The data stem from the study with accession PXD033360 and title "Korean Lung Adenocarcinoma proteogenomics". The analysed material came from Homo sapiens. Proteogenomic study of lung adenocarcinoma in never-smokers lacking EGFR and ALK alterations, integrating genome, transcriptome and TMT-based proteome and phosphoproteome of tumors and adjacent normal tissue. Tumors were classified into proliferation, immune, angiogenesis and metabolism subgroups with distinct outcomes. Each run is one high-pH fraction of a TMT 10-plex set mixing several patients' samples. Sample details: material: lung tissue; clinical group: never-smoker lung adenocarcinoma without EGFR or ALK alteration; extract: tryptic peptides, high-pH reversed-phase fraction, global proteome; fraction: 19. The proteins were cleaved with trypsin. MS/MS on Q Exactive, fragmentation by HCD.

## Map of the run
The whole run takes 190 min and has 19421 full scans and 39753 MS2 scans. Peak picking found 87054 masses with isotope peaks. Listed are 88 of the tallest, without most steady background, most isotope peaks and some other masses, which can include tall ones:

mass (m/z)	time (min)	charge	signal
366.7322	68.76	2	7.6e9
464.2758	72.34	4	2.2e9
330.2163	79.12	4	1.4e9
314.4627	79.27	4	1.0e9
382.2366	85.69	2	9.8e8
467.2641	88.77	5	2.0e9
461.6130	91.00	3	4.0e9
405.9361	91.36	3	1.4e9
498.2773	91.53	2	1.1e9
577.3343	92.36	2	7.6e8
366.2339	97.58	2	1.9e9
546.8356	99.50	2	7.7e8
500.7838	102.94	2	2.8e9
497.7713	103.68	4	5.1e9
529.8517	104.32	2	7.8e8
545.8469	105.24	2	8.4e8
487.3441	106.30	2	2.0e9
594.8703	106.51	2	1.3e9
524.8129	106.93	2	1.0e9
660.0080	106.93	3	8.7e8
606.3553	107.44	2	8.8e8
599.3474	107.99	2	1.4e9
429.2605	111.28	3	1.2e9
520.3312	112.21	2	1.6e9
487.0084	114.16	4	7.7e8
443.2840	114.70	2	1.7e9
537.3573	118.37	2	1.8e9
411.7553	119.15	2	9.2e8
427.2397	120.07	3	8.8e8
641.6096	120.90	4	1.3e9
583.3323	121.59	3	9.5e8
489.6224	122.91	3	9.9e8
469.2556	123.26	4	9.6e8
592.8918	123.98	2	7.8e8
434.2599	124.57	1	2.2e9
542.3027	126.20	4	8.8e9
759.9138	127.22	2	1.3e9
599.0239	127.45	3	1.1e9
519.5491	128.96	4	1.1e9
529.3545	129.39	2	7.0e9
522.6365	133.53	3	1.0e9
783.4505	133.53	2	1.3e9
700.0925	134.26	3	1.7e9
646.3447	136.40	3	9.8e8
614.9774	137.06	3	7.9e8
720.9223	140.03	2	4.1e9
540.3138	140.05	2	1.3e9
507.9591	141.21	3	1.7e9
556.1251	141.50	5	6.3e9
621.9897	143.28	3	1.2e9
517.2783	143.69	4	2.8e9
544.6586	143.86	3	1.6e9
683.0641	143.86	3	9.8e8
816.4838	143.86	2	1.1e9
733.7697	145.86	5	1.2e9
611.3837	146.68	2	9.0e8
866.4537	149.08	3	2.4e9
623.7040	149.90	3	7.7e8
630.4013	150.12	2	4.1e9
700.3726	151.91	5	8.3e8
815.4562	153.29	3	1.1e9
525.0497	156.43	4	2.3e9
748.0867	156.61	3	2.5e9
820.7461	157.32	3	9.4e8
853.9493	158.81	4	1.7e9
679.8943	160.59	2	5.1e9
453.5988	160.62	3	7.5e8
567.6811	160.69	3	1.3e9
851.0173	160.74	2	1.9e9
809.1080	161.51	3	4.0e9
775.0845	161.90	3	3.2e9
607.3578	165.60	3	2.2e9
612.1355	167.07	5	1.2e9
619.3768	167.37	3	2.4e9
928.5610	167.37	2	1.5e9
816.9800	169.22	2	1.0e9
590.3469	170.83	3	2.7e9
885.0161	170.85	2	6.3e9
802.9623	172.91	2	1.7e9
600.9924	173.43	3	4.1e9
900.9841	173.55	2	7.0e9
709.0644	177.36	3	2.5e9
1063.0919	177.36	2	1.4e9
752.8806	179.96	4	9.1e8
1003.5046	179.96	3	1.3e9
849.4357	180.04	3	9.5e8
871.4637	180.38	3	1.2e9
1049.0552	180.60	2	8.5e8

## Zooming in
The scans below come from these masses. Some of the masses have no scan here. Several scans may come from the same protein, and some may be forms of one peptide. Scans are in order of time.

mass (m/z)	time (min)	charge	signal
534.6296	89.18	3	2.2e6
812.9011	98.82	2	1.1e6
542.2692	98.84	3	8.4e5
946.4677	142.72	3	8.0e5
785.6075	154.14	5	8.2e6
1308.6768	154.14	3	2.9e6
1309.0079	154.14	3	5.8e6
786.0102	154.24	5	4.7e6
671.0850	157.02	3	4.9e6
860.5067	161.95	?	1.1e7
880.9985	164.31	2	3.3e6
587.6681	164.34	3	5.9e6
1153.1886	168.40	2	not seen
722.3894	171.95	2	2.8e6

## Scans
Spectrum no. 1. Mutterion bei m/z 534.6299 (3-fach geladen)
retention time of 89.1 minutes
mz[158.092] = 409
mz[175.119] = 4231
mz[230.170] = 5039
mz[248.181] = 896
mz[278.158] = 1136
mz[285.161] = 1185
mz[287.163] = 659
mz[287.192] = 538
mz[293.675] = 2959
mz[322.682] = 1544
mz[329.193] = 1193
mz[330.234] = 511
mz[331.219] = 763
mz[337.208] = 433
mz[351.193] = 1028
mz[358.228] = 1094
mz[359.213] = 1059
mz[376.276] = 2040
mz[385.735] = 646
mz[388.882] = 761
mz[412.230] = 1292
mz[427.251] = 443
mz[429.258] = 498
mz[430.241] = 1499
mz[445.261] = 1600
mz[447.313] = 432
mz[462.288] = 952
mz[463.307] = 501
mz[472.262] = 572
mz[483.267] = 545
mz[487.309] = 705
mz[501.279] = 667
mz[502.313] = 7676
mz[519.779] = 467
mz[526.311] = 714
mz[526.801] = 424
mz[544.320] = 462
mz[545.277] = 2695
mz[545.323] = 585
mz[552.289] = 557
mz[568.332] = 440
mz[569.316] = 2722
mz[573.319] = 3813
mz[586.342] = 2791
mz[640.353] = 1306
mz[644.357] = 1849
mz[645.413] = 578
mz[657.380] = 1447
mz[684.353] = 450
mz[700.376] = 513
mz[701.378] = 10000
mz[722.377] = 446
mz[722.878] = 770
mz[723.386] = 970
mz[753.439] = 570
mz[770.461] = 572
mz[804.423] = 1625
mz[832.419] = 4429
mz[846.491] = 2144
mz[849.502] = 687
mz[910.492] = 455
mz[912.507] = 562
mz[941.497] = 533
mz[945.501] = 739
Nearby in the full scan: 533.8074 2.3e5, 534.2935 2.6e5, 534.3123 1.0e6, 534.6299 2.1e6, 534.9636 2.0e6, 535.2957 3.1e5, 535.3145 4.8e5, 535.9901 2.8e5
Proposed peptides:
1) (+229.16)-GASQAGMLAPGTRR (confidence 0.99)
Protein: Calponin-3 (CNN3, Q15417)
Fragment annotation:
| m/z | ion |
|---|---|
| 175.12 | y1 |
| 331.22 | y2 |
| 586.34 | y5 |
| 293.68 | y5 2+ |
| 657.38 | y6 |
| 329.19 | y6 2+ |
| 770.46 | y7 |
| 385.74 | y7 2+ |
| 287.19 | b1 |
| 358.23 | b2 |
| 445.26 | b3 |
| 573.32 | b4 |
| 644.36 | b5 |
| 701.38 | b6 |
| 832.42 | b7 |
| 945.50 | b8 |
| 158.09 | y1-NH3 |
| 472.26 | y4-NH3 |
| 568.33 | y5-H2O |
| 569.32 | y5-NH3 |
| 285.16 | y5-NH3 2+ |
| 640.35 | y6-NH3 |
| 753.44 | y7-NH3 |
| 941.50 | y9-NH3 |
| 427.25 | b3-H2O |
| 684.35 | b6-NH3 |
| 330.23 | a2 |
| 545.32 | a4 |
| 804.42 | a7 |
| 412.23 | internal PGTR |
| 230.17 | tag ion |

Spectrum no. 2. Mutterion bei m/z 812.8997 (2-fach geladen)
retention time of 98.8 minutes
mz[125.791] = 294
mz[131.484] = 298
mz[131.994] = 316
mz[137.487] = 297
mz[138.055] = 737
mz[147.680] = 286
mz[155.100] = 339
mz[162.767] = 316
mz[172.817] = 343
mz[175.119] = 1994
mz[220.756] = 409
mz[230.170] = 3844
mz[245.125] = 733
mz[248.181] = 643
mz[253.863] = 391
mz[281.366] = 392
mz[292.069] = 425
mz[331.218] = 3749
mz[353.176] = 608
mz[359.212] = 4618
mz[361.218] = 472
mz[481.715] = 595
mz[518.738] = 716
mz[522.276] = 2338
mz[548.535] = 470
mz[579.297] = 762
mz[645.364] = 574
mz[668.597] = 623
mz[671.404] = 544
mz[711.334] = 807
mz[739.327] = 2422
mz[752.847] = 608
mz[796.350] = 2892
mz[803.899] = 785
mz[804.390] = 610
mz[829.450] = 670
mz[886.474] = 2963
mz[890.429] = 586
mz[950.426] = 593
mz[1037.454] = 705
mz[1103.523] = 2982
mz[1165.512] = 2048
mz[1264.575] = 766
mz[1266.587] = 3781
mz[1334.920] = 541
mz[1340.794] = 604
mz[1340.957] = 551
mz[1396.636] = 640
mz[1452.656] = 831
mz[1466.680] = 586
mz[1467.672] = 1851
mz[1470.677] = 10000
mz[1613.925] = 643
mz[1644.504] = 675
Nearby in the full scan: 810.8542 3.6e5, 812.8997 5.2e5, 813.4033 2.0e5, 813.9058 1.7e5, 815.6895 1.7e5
Proposed peptides:
1) (+229.16)-EYGC(+57.02)GPSGQVVSR (confidence 0.99)
Protein: Testis-specific Y-encoded-like protein 5 (TSPYL5, Q86VY4)
Fragment annotation:
| m/z | ion |
|---|---|
| 175.12 | y1 |
| 361.22 | y3 |
| 645.36 | y6 |
| 829.45 | y8 |
| 886.47 | y9 |
| 1103.52 | y11 |
| 1266.59 | y12 |
| 359.21 | b1 |
| 522.28 | b2 |
| 579.30 | b3 |
| 739.33 | b4 |
| 796.35 | b5 |
| 1037.45 | b8 |
| 1165.51 | b9 |
| 1264.58 | b10 |
| 245.13 | y2-NH3 |
| 331.22 | a1 |
| 711.33 | a4 |
| 803.90 | p-H2O 2+ |
| 804.39 | p-NH3 2+ |
| 230.17 | tag ion |

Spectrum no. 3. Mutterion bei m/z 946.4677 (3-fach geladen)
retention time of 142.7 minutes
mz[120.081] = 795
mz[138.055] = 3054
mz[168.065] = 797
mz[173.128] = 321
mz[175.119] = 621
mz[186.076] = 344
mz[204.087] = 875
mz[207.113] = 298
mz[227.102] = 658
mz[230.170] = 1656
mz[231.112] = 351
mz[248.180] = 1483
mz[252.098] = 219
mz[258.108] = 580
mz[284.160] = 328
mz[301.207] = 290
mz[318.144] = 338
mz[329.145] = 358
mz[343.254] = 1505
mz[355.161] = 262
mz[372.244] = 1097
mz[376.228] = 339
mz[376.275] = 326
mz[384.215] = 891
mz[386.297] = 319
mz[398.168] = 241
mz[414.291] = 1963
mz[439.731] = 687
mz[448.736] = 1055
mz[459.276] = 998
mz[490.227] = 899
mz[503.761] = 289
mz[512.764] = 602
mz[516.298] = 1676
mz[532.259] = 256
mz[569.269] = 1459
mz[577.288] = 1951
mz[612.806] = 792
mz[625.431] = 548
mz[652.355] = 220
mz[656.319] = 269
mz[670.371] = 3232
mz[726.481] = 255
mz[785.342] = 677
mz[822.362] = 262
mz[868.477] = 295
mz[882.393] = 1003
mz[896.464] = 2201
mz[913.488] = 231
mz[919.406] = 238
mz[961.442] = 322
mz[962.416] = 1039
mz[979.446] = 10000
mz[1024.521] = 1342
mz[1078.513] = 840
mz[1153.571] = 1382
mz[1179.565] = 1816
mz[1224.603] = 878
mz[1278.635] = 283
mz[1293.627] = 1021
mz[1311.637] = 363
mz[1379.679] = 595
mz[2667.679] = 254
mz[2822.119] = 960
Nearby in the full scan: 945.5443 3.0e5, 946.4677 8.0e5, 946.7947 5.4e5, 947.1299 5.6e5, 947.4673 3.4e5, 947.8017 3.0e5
Proposed peptides:
1) (+229.16)-AASGPGPEQEASFTVTVPPSEGSSYR (confidence 0.99)
Protein: Basement membrane-specific heparan sulfate proteoglycan core protein (HSPG2, P98160)
Fragment annotation:
| m/z | ion |
|---|---|
| 175.12 | y1 |
| 569.27 | y5 |
| 785.34 | y7 |
| 882.39 | y8 |
| 979.45 | y9 |
| 490.23 | y9 2+ |
| 1078.51 | y10 |
| 1179.57 | y11 |
| 1278.64 | y12 |
| 1379.68 | y13 |
| 301.21 | b1 |
| 372.24 | b2 |
| 459.28 | b3 |
| 516.30 | b4 |
| 670.37 | b6 |
| 896.46 | b8 |
| 1024.52 | b9 |
| 1153.57 | b10 |
| 1224.60 | b11 |
| 1311.64 | b12 |
| 961.44 | y9-H2O |
| 962.42 | y9-NH3 |
| 652.36 | b6-H2O |
| 1293.63 | b12-H2O |
| 868.48 | a8 |
| 227.10 | internal PE |
| 258.11 | internal EQ |
| 329.15 | internal QEA |
| 355.16 | internal PEQ |
| 120.08 | Imm-F |
| 230.17 | tag ion |

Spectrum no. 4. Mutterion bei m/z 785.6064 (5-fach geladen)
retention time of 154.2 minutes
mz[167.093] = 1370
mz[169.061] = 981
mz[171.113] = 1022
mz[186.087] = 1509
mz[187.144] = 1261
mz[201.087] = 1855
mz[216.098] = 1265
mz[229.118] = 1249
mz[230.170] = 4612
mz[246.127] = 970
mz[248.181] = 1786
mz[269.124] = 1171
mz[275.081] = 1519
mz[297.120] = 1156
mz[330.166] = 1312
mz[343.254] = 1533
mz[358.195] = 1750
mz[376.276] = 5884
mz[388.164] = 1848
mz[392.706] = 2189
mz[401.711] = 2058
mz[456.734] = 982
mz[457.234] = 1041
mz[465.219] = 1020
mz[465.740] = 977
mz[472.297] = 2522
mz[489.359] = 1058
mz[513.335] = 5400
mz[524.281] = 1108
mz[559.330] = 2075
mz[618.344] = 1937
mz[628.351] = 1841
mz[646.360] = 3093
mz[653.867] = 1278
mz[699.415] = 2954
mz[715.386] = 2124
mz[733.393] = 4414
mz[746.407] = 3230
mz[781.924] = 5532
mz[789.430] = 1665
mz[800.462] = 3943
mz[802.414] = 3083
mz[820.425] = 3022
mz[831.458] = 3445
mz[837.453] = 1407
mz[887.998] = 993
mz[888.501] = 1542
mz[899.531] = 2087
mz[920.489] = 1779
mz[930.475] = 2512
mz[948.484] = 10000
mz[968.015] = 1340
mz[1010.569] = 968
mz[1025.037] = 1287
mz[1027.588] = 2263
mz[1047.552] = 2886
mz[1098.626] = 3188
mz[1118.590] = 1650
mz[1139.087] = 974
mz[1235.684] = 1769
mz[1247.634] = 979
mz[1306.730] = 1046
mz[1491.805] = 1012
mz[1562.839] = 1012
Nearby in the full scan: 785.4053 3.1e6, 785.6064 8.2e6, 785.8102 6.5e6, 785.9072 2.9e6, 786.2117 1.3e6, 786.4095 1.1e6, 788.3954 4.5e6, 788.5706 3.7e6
Proposed peptides:
1) (+229.16)-IESSSSQVAEGQTLDLNC(+57.02)LVAGQAHAQVTWHK(+229.16) via the M+1 peak (confidence 0.85)
2) (+229.16)-IESSSSQVAEGQ(+0.98)TLDLNC(+57.02)LVAGQAHAQVTWHK(+229.16) (confidence 0.10)
The 1 Da shift has two readings: isotope or deamidation.
Protein: Basement membrane-specific heparan sulfate proteoglycan core protein (HSPG2, P98160)
Fragment annotation (top candidate):
| m/z | ion |
|---|---|
| 376.28 | y1 |
| 513.34 | y2 |
| 699.42 | y3 |
| 800.46 | y4 |
| 899.53 | y5 |
| 1027.59 | y6 |
| 1098.63 | y7 |
| 1235.68 | y8 |
| 618.34 | y8 2+ |
| 1306.73 | y9 |
| 653.87 | y9 2+ |
| 1491.81 | y11 |
| 746.41 | y11 2+ |
| 1562.84 | y12 |
| 781.92 | y12 2+ |
| 831.46 | y13 2+ |
| 888.00 | y14 2+ |
| 968.02 | y15 2+ |
| 1025.04 | y16 2+ |
| 1139.09 | y18 2+ |
| 343.25 | b1 |
| 472.30 | b2 |
| 559.33 | b3 |
| 646.36 | b4 |
| 733.39 | b5 |
| 820.43 | b6 |
| 948.48 | b7 |
| 1047.55 | b8 |
| 1118.59 | b9 |
| 1247.63 | b10 |
| 1010.57 | y6-NH3 |
| 628.35 | b4-H2O |
| 715.39 | b5-H2O |
| 802.41 | b6-H2O |
| 930.48 | b7-H2O |
| 920.49 | a7 |
| 171.11 | internal VA |
| 186.09 | internal GQ |
| 201.09 | internal AE |
| 216.10 | internal SQ |
| 229.12 | internal LD |
| 275.08 | internal NC(+57.02) |
| 330.17 | internal TLD |
| 388.16 | internal LNC(+57.02) |
| 230.17 | tag ion |
| 888.50 | y14 2+ isotope |

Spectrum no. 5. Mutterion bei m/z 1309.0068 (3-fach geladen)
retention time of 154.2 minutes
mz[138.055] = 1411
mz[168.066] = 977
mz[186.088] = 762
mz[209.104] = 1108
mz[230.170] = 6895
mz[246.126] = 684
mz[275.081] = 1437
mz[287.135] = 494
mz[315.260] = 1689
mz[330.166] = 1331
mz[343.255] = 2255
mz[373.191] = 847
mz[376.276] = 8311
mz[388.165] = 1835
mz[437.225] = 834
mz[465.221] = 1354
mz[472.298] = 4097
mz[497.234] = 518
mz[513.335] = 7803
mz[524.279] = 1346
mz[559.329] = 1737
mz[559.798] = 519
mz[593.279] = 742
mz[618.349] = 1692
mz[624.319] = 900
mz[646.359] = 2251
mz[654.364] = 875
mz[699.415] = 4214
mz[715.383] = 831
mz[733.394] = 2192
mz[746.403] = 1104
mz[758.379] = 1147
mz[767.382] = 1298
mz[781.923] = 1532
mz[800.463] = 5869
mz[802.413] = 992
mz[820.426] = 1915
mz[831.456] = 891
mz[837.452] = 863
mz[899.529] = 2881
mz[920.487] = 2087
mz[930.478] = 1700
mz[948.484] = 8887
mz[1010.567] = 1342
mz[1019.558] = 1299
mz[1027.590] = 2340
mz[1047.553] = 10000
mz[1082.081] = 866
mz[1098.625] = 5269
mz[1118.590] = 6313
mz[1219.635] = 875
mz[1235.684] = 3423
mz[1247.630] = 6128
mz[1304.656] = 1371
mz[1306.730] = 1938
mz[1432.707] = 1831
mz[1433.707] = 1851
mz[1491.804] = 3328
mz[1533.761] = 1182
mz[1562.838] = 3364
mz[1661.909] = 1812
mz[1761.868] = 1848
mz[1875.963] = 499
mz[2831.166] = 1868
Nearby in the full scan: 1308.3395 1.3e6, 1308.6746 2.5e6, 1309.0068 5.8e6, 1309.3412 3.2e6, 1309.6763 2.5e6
Proposed peptides:
1) (+229.16)-IESSSSQVAEGQTLDLN(+0.98)C(+57.02)LVAGQAHAQVTWHK(+229.16) via the M+1 peak (confidence 0.55)
2) (+229.16)-IESSSSQVAEGQTLDLNC(+57.02)LVAGQAHAQVTWHK(+229.16) via the M+2 peak (confidence 0.35)
The 1 Da shift has two readings: isotope or deamidation.
Protein: Basement membrane-specific heparan sulfate proteoglycan core protein (HSPG2, P98160)
Fragment annotation (top candidate):
| m/z | ion |
|---|---|
| 376.28 | y1 |
| 513.34 | y2 |
| 699.42 | y3 |
| 800.46 | y4 |
| 899.53 | y5 |
| 1027.59 | y6 |
| 1098.63 | y7 |
| 1235.68 | y8 |
| 618.35 | y8 2+ |
| 1306.73 | y9 |
| 1491.80 | y11 |
| 746.40 | y11 2+ |
| 1562.84 | y12 |
| 781.92 | y12 2+ |
| 1661.91 | y13 |
| 831.46 | y13 2+ |
| 343.26 | b1 |
| 472.30 | b2 |
| 559.33 | b3 |
| 646.36 | b4 |
| 733.39 | b5 |
| 820.43 | b6 |
| 948.48 | b7 |
| 1047.55 | b8 |
| 1118.59 | b9 |
| 1247.63 | b10 |
| 1304.66 | b11 |
| 1432.71 | b12 |
| 1533.76 | b13 |
| 1761.87 | b15 |
| 1010.57 | y6-NH3 |
| 715.38 | b5-H2O |
| 802.41 | b6-H2O |
| 930.48 | b7-H2O |
| 315.26 | a1 |
| 920.49 | a7 |
| 1019.56 | a8 |
| 1219.64 | a10 |
| 186.09 | internal GQ |
| 209.10 | internal AH |
| 287.14 | internal GQT |
| 330.17 | internal TLD |
| 373.19 | internal C(+57.02)LV |
| 230.17 | tag ion |
| 1433.71 | b12 isotope |

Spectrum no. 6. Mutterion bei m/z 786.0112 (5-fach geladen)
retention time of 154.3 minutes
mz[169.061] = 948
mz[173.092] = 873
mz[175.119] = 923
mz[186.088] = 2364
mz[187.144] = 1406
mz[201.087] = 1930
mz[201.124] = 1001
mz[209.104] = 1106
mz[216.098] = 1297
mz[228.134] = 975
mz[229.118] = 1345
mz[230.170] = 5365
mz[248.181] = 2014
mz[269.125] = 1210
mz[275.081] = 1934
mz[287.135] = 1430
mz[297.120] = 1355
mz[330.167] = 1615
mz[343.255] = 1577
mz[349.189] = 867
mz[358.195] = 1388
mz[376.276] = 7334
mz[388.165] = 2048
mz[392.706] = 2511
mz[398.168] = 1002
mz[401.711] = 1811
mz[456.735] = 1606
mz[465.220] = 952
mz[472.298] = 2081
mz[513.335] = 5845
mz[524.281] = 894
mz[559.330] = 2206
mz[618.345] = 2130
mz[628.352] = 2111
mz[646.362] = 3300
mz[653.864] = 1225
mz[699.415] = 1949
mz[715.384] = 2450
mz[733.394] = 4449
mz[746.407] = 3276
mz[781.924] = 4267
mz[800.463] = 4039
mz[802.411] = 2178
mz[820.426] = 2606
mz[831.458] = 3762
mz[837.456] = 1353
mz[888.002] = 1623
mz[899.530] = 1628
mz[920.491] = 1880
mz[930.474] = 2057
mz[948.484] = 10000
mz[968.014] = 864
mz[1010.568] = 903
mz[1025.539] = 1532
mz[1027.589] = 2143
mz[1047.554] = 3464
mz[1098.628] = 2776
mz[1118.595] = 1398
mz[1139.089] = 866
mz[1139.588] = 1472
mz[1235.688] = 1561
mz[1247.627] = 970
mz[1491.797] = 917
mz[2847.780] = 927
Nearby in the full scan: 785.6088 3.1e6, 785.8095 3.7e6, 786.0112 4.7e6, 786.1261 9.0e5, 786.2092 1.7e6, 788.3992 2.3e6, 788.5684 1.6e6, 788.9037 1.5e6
Proposed peptides:
1) (+229.16)-IESSSSQVAEGQTLDLNC(+57.02)LVAGQAHAQVTWHK(+229.16) via the M+3 peak (confidence 0.95)
Protein: Basement membrane-specific heparan sulfate proteoglycan core protein (HSPG2, P98160)
Fragment annotation:
| m/z | ion |
|---|---|
| 376.28 | y1 |
| 513.34 | y2 |
| 699.42 | y3 |
| 800.46 | y4 |
| 899.53 | y5 |
| 1027.59 | y6 |
| 1098.63 | y7 |
| 1235.69 | y8 |
| 618.35 | y8 2+ |
| 653.86 | y9 2+ |
| 1491.80 | y11 |
| 746.41 | y11 2+ |
| 781.92 | y12 2+ |
| 831.46 | y13 2+ |
| 888.00 | y14 2+ |
| 968.01 | y15 2+ |
| 1139.09 | y18 2+ |
| 343.26 | b1 |
| 472.30 | b2 |
| 559.33 | b3 |
| 646.36 | b4 |
| 733.39 | b5 |
| 820.43 | b6 |
| 948.48 | b7 |
| 1047.55 | b8 |
| 1118.60 | b9 |
| 1247.63 | b10 |
| 1010.57 | y6-NH3 |
| 628.35 | b4-H2O |
| 715.38 | b5-H2O |
| 802.41 | b6-H2O |
| 930.47 | b7-H2O |
| 920.49 | a7 |
| 173.09 | internal AE-CO |
| 186.09 | internal GQ |
| 201.09 | internal AE |
| 201.12 | internal VT |
| 209.10 | internal AH |
| 216.10 | internal SQ |
| 228.13 | internal QV |
| 229.12 | internal LD |
| 269.13 | internal GQT-H2O |
| 275.08 | internal NC(+57.02) |
| 287.14 | internal GQT |
| 330.17 | internal TLD |
| 388.17 | internal LNC(+57.02) |
| 230.17 | tag ion |
| 1139.59 | y18 2+ isotope |

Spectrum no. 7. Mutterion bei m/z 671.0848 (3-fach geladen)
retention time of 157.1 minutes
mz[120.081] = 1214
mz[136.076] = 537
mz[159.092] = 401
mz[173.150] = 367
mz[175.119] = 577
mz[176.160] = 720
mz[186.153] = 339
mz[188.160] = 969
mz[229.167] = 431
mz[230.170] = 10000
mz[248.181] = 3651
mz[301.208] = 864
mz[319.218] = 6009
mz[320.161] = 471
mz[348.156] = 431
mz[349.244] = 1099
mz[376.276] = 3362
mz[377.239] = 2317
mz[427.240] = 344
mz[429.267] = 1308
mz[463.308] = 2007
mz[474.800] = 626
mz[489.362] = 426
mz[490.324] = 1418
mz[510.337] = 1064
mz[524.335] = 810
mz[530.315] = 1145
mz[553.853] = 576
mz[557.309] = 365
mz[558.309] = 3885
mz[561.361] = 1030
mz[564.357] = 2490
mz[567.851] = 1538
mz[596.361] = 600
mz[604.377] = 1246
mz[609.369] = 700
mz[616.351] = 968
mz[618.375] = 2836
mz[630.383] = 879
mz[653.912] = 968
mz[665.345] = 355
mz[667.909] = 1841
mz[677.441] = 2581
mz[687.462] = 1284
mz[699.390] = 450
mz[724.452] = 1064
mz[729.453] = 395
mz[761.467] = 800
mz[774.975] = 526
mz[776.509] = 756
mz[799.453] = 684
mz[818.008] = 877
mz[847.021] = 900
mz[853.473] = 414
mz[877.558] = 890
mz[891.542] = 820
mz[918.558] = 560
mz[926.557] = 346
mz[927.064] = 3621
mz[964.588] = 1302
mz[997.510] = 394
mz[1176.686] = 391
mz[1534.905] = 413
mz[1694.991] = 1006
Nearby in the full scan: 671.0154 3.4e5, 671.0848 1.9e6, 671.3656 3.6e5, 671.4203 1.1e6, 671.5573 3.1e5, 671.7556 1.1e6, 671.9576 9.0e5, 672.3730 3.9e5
Proposed peptides: no peptide assigned

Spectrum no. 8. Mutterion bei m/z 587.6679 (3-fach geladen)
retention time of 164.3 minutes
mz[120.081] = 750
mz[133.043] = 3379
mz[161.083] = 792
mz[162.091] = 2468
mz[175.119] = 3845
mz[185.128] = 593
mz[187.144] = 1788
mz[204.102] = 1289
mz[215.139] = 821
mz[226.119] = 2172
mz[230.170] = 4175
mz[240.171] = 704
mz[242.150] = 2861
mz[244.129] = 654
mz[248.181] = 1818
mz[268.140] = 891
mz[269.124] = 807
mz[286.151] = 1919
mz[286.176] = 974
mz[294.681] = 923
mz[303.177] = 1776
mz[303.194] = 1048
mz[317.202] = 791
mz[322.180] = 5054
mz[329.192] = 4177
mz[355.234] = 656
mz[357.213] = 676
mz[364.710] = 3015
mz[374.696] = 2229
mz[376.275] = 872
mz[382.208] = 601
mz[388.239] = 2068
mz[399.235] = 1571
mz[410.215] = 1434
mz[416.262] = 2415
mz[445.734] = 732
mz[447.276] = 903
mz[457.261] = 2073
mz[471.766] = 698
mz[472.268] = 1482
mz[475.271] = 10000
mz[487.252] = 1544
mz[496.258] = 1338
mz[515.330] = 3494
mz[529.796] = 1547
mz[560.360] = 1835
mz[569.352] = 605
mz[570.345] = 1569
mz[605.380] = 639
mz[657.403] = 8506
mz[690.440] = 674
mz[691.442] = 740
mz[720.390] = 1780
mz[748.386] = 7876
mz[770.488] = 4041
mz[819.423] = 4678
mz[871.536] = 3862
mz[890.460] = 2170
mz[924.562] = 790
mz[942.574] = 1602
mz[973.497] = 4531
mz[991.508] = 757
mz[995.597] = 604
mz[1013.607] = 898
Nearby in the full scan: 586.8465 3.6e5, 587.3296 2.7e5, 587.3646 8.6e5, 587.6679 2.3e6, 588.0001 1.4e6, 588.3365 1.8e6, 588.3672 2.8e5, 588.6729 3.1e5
Proposed peptides:
1) (+229.16)-SASLC(+57.02)AATLAAVLQR (confidence 0.99)
Protein: Hexokinase-2 (HK2, P52789)
Fragment annotation:
| m/z | ion |
|---|---|
| 175.12 | y1 |
| 303.18 | y2 |
| 416.26 | y3 |
| 515.33 | y4 |
| 657.40 | y6 |
| 770.49 | y7 |
| 871.54 | y8 |
| 942.57 | y9 |
| 1013.61 | y10 |
| 317.20 | b1 |
| 388.24 | b2 |
| 475.27 | b3 |
| 748.39 | b5 |
| 819.42 | b6 |
| 890.46 | b7 |
| 991.51 | b8 |
| 286.15 | y2-NH3 |
| 399.24 | y3-NH3 |
| 924.56 | y9-H2O |
| 995.60 | y10-H2O |
| 457.26 | b3-H2O |
| 570.35 | b4-H2O |
| 973.50 | b8-H2O |
| 447.28 | a3 |
| 720.39 | a5 |
| 185.13 | internal LA |
| 187.14 | internal TL-CO |
| 215.14 | internal TL |
| 226.12 | internal AAT-H2O |
| 242.15 | internal LQ |
| 244.13 | internal AAT |
| 286.18 | internal ATL |
| 355.23 | internal LAAV |
| 357.21 | internal AATL |
| 133.04 | Imm-C(cam) |
| 230.17 | tag ion |

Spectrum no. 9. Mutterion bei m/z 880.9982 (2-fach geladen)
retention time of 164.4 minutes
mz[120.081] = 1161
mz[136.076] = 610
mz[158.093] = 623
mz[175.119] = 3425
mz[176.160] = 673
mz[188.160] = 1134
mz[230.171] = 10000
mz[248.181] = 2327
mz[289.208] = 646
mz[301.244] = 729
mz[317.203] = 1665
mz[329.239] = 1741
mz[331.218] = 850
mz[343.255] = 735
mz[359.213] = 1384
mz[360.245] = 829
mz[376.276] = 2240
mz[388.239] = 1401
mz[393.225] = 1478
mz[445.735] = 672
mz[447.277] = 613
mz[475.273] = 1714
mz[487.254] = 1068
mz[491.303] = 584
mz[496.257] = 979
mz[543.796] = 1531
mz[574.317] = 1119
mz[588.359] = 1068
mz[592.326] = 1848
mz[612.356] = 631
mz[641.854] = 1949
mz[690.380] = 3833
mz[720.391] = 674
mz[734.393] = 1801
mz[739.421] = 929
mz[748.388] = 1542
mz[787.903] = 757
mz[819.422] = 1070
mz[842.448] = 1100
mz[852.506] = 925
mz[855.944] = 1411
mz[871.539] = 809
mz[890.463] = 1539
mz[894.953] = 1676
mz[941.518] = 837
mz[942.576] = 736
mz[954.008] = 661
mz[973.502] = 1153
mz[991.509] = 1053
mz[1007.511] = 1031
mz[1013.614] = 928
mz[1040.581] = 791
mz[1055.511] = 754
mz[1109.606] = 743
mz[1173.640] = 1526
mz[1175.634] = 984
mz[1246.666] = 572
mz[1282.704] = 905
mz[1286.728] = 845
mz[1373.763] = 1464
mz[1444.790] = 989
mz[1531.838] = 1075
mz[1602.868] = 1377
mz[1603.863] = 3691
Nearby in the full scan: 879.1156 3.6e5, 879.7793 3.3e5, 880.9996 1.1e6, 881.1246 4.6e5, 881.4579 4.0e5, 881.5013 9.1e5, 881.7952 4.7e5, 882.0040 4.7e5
Same neutral mass as scan 8, in a different charge state and at about the same time. The peaks in common include scan 8's b5, b6, b7, b8, y1, y8, y9 and y10.
Proposed peptides:
1) (+229.16)-SASLC(+57.02)AATLAAVLQR (confidence 0.99)
Protein: Hexokinase-2 (HK2, P52789)
Fragment annotation:
| m/z | ion |
|---|---|
| 175.12 | y1 |
| 871.54 | y8 |
| 942.58 | y9 |
| 1013.61 | y10 |
| 1173.64 | y11 |
| 1286.73 | y12 |
| 1373.76 | y13 |
| 1444.79 | y14 |
| 317.20 | b1 |
| 388.24 | b2 |
| 475.27 | b3 |
| 588.36 | b4 |
| 748.39 | b5 |
| 819.42 | b6 |
| 890.46 | b7 |
| 991.51 | b8 |
| 1175.63 | b10 |
| 1246.67 | b11 |
| 158.09 | y1-NH3 |
| 973.50 | b8-H2O |
| 289.21 | a1 |
| 360.25 | a2 |
| 447.28 | a3 |
| 720.39 | a5 |
| 230.17 | tag ion |

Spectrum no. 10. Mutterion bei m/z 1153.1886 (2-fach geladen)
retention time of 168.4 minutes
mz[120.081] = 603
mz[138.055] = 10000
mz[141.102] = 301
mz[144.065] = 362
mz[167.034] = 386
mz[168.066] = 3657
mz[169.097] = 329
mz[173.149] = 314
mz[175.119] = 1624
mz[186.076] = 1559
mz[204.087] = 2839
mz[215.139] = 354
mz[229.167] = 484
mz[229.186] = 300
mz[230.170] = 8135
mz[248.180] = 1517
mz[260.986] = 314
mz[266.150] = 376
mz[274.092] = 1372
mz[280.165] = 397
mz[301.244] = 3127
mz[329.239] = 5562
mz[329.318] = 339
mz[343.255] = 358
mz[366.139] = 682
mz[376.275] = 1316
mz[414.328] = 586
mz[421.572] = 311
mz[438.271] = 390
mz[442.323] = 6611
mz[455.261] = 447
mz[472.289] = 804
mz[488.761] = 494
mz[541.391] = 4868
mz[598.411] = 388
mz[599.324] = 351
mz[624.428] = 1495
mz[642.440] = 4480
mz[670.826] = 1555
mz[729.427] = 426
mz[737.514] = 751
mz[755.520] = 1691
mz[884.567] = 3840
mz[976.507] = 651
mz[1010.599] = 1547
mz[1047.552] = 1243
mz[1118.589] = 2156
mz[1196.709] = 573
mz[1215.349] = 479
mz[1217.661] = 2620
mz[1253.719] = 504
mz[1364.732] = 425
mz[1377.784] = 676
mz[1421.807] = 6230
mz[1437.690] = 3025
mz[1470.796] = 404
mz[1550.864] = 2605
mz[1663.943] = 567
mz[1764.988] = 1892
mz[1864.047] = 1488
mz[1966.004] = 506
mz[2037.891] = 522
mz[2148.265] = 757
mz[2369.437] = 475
Proposed peptides:
1) (+229.16)-VLVTIEPAGSVPALGVTPTVR (confidence 0.99)
Protein: Basement membrane-specific heparan sulfate proteoglycan core protein (HSPG2, P98160)
Fragment annotation:
| m/z | ion |
|---|---|
| 175.12 | y1 |
| 472.29 | y4 |
| 729.43 | y7 |
| 1010.60 | y10 |
| 1253.72 | y13 |
| 1421.81 | y15 |
| 1550.86 | y16 |
| 1663.94 | y17 |
| 1764.99 | y18 |
| 1864.05 | y19 |
| 329.24 | b1 |
| 442.32 | b2 |
| 541.39 | b3 |
| 642.44 | b4 |
| 755.52 | b5 |
| 884.57 | b6 |
| 1196.71 | b10 |
| 455.26 | y4-NH3 |
| 624.43 | b4-H2O |
| 737.51 | b5-H2O |
| 301.24 | a1 |
| 414.33 | a2 |
| 141.10 | internal PA-CO |
| 169.10 | internal PA |
| 215.14 | internal TI |
| 438.27 | internal PALGV |
| 230.17 | tag ion |

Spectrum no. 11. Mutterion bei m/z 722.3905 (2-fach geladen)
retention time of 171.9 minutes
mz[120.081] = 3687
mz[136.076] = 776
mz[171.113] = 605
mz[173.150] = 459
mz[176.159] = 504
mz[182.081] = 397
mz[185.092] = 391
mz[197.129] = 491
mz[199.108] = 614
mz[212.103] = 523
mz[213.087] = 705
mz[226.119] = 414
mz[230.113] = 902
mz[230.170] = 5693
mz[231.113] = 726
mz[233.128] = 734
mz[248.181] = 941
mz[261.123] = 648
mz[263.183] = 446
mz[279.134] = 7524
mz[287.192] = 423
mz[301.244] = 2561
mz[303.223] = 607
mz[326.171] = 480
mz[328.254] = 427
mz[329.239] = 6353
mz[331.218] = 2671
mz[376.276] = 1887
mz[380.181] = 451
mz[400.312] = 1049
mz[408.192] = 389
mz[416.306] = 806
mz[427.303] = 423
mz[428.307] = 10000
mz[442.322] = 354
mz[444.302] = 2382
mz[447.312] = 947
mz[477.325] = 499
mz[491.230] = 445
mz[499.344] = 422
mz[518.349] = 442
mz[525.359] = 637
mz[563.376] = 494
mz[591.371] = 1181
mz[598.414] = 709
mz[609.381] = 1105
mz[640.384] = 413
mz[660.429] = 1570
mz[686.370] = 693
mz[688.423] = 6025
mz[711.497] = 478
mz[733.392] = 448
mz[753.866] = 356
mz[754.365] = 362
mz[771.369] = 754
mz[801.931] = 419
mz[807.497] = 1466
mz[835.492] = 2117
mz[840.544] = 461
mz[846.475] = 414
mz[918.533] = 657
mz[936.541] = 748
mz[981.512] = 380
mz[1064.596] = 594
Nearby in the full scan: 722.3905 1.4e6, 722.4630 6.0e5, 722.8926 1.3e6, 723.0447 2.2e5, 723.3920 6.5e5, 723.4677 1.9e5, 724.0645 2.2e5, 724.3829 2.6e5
Proposed peptides:
1) (+229.16)-VVPYFTQTPY (confidence 0.99)
Protein: Basement membrane-specific heparan sulfate proteoglycan core protein (HSPG2, P98160)
Fragment annotation:
| m/z | ion |
|---|---|
| 182.08 | y1 |
| 279.13 | y2 |
| 380.18 | y3 |
| 329.24 | b1 |
| 428.31 | b2 |
| 525.36 | b3 |
| 688.42 | b4 |
| 835.49 | b5 |
| 936.54 | b6 |
| 1064.60 | b7 |
| 261.12 | y2-H2O |
| 918.53 | b6-H2O |
| 301.24 | a1 |
| 400.31 | a2 |
| 660.43 | a4 |
| 807.50 | a5 |
| 171.11 | internal TP-CO |
| 197.13 | internal VP |
| 199.11 | internal TP |
| 212.10 | internal TQ-H2O |
| 230.11 | internal TQ |
| 408.19 | internal PYF |
| 120.08 | Imm-F |
| 136.08 | Imm-Y |
| 230.17 | tag ion |

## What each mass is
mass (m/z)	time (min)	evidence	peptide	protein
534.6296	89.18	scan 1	(+229.16)-GASQAGMLAPGTRR	CNN3
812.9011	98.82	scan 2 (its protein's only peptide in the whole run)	(+229.16)-EYGC(+57.02)GPSGQVVSR	TSPYL5 (rests on one peptide)
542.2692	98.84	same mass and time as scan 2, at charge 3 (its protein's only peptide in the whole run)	(+229.16)-EYGC(+57.02)GPSGQVVSR	TSPYL5 (rests on one peptide)
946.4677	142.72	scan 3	(+229.16)-AASGPGPEQEASFTVTVPPSEGSSYR	HSPG2
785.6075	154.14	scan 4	(+229.16)-IESSSSQVAEGQTLDLNC(+57.02)LVAGQAHAQVTWHK(+229.16) via the M+1 peak	HSPG2
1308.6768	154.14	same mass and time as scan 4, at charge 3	(+229.16)-IESSSSQVAEGQTLDLNC(+57.02)LVAGQAHAQVTWHK(+229.16) via the M+1 peak	HSPG2
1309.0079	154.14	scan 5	(+229.16)-IESSSSQVAEGQTLDLN(+0.98)C(+57.02)LVAGQAHAQVTWHK(+229.16) via the M+1 peak (uncertain)	HSPG2
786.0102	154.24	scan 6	(+229.16)-IESSSSQVAEGQTLDLNC(+57.02)LVAGQAHAQVTWHK(+229.16) via the M+3 peak	HSPG2
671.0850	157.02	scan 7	unassigned	-
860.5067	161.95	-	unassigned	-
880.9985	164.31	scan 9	(+229.16)-SASLC(+57.02)AATLAAVLQR	HK2
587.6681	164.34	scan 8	(+229.16)-SASLC(+57.02)AATLAAVLQR	HK2
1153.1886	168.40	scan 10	(+229.16)-VLVTIEPAGSVPALGVTPTVR	HSPG2
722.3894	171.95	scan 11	(+229.16)-VVPYFTQTPY	HSPG2

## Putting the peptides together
- Scans 3, 4, 5, 6, 10 and 11: 4 peptides of Basement membrane-specific heparan sulfate proteoglycan core protein (HSPG2, P98160). These scans cover residues 2420-2472, 2993-3018 and 3662-3671 of its 4391 residues.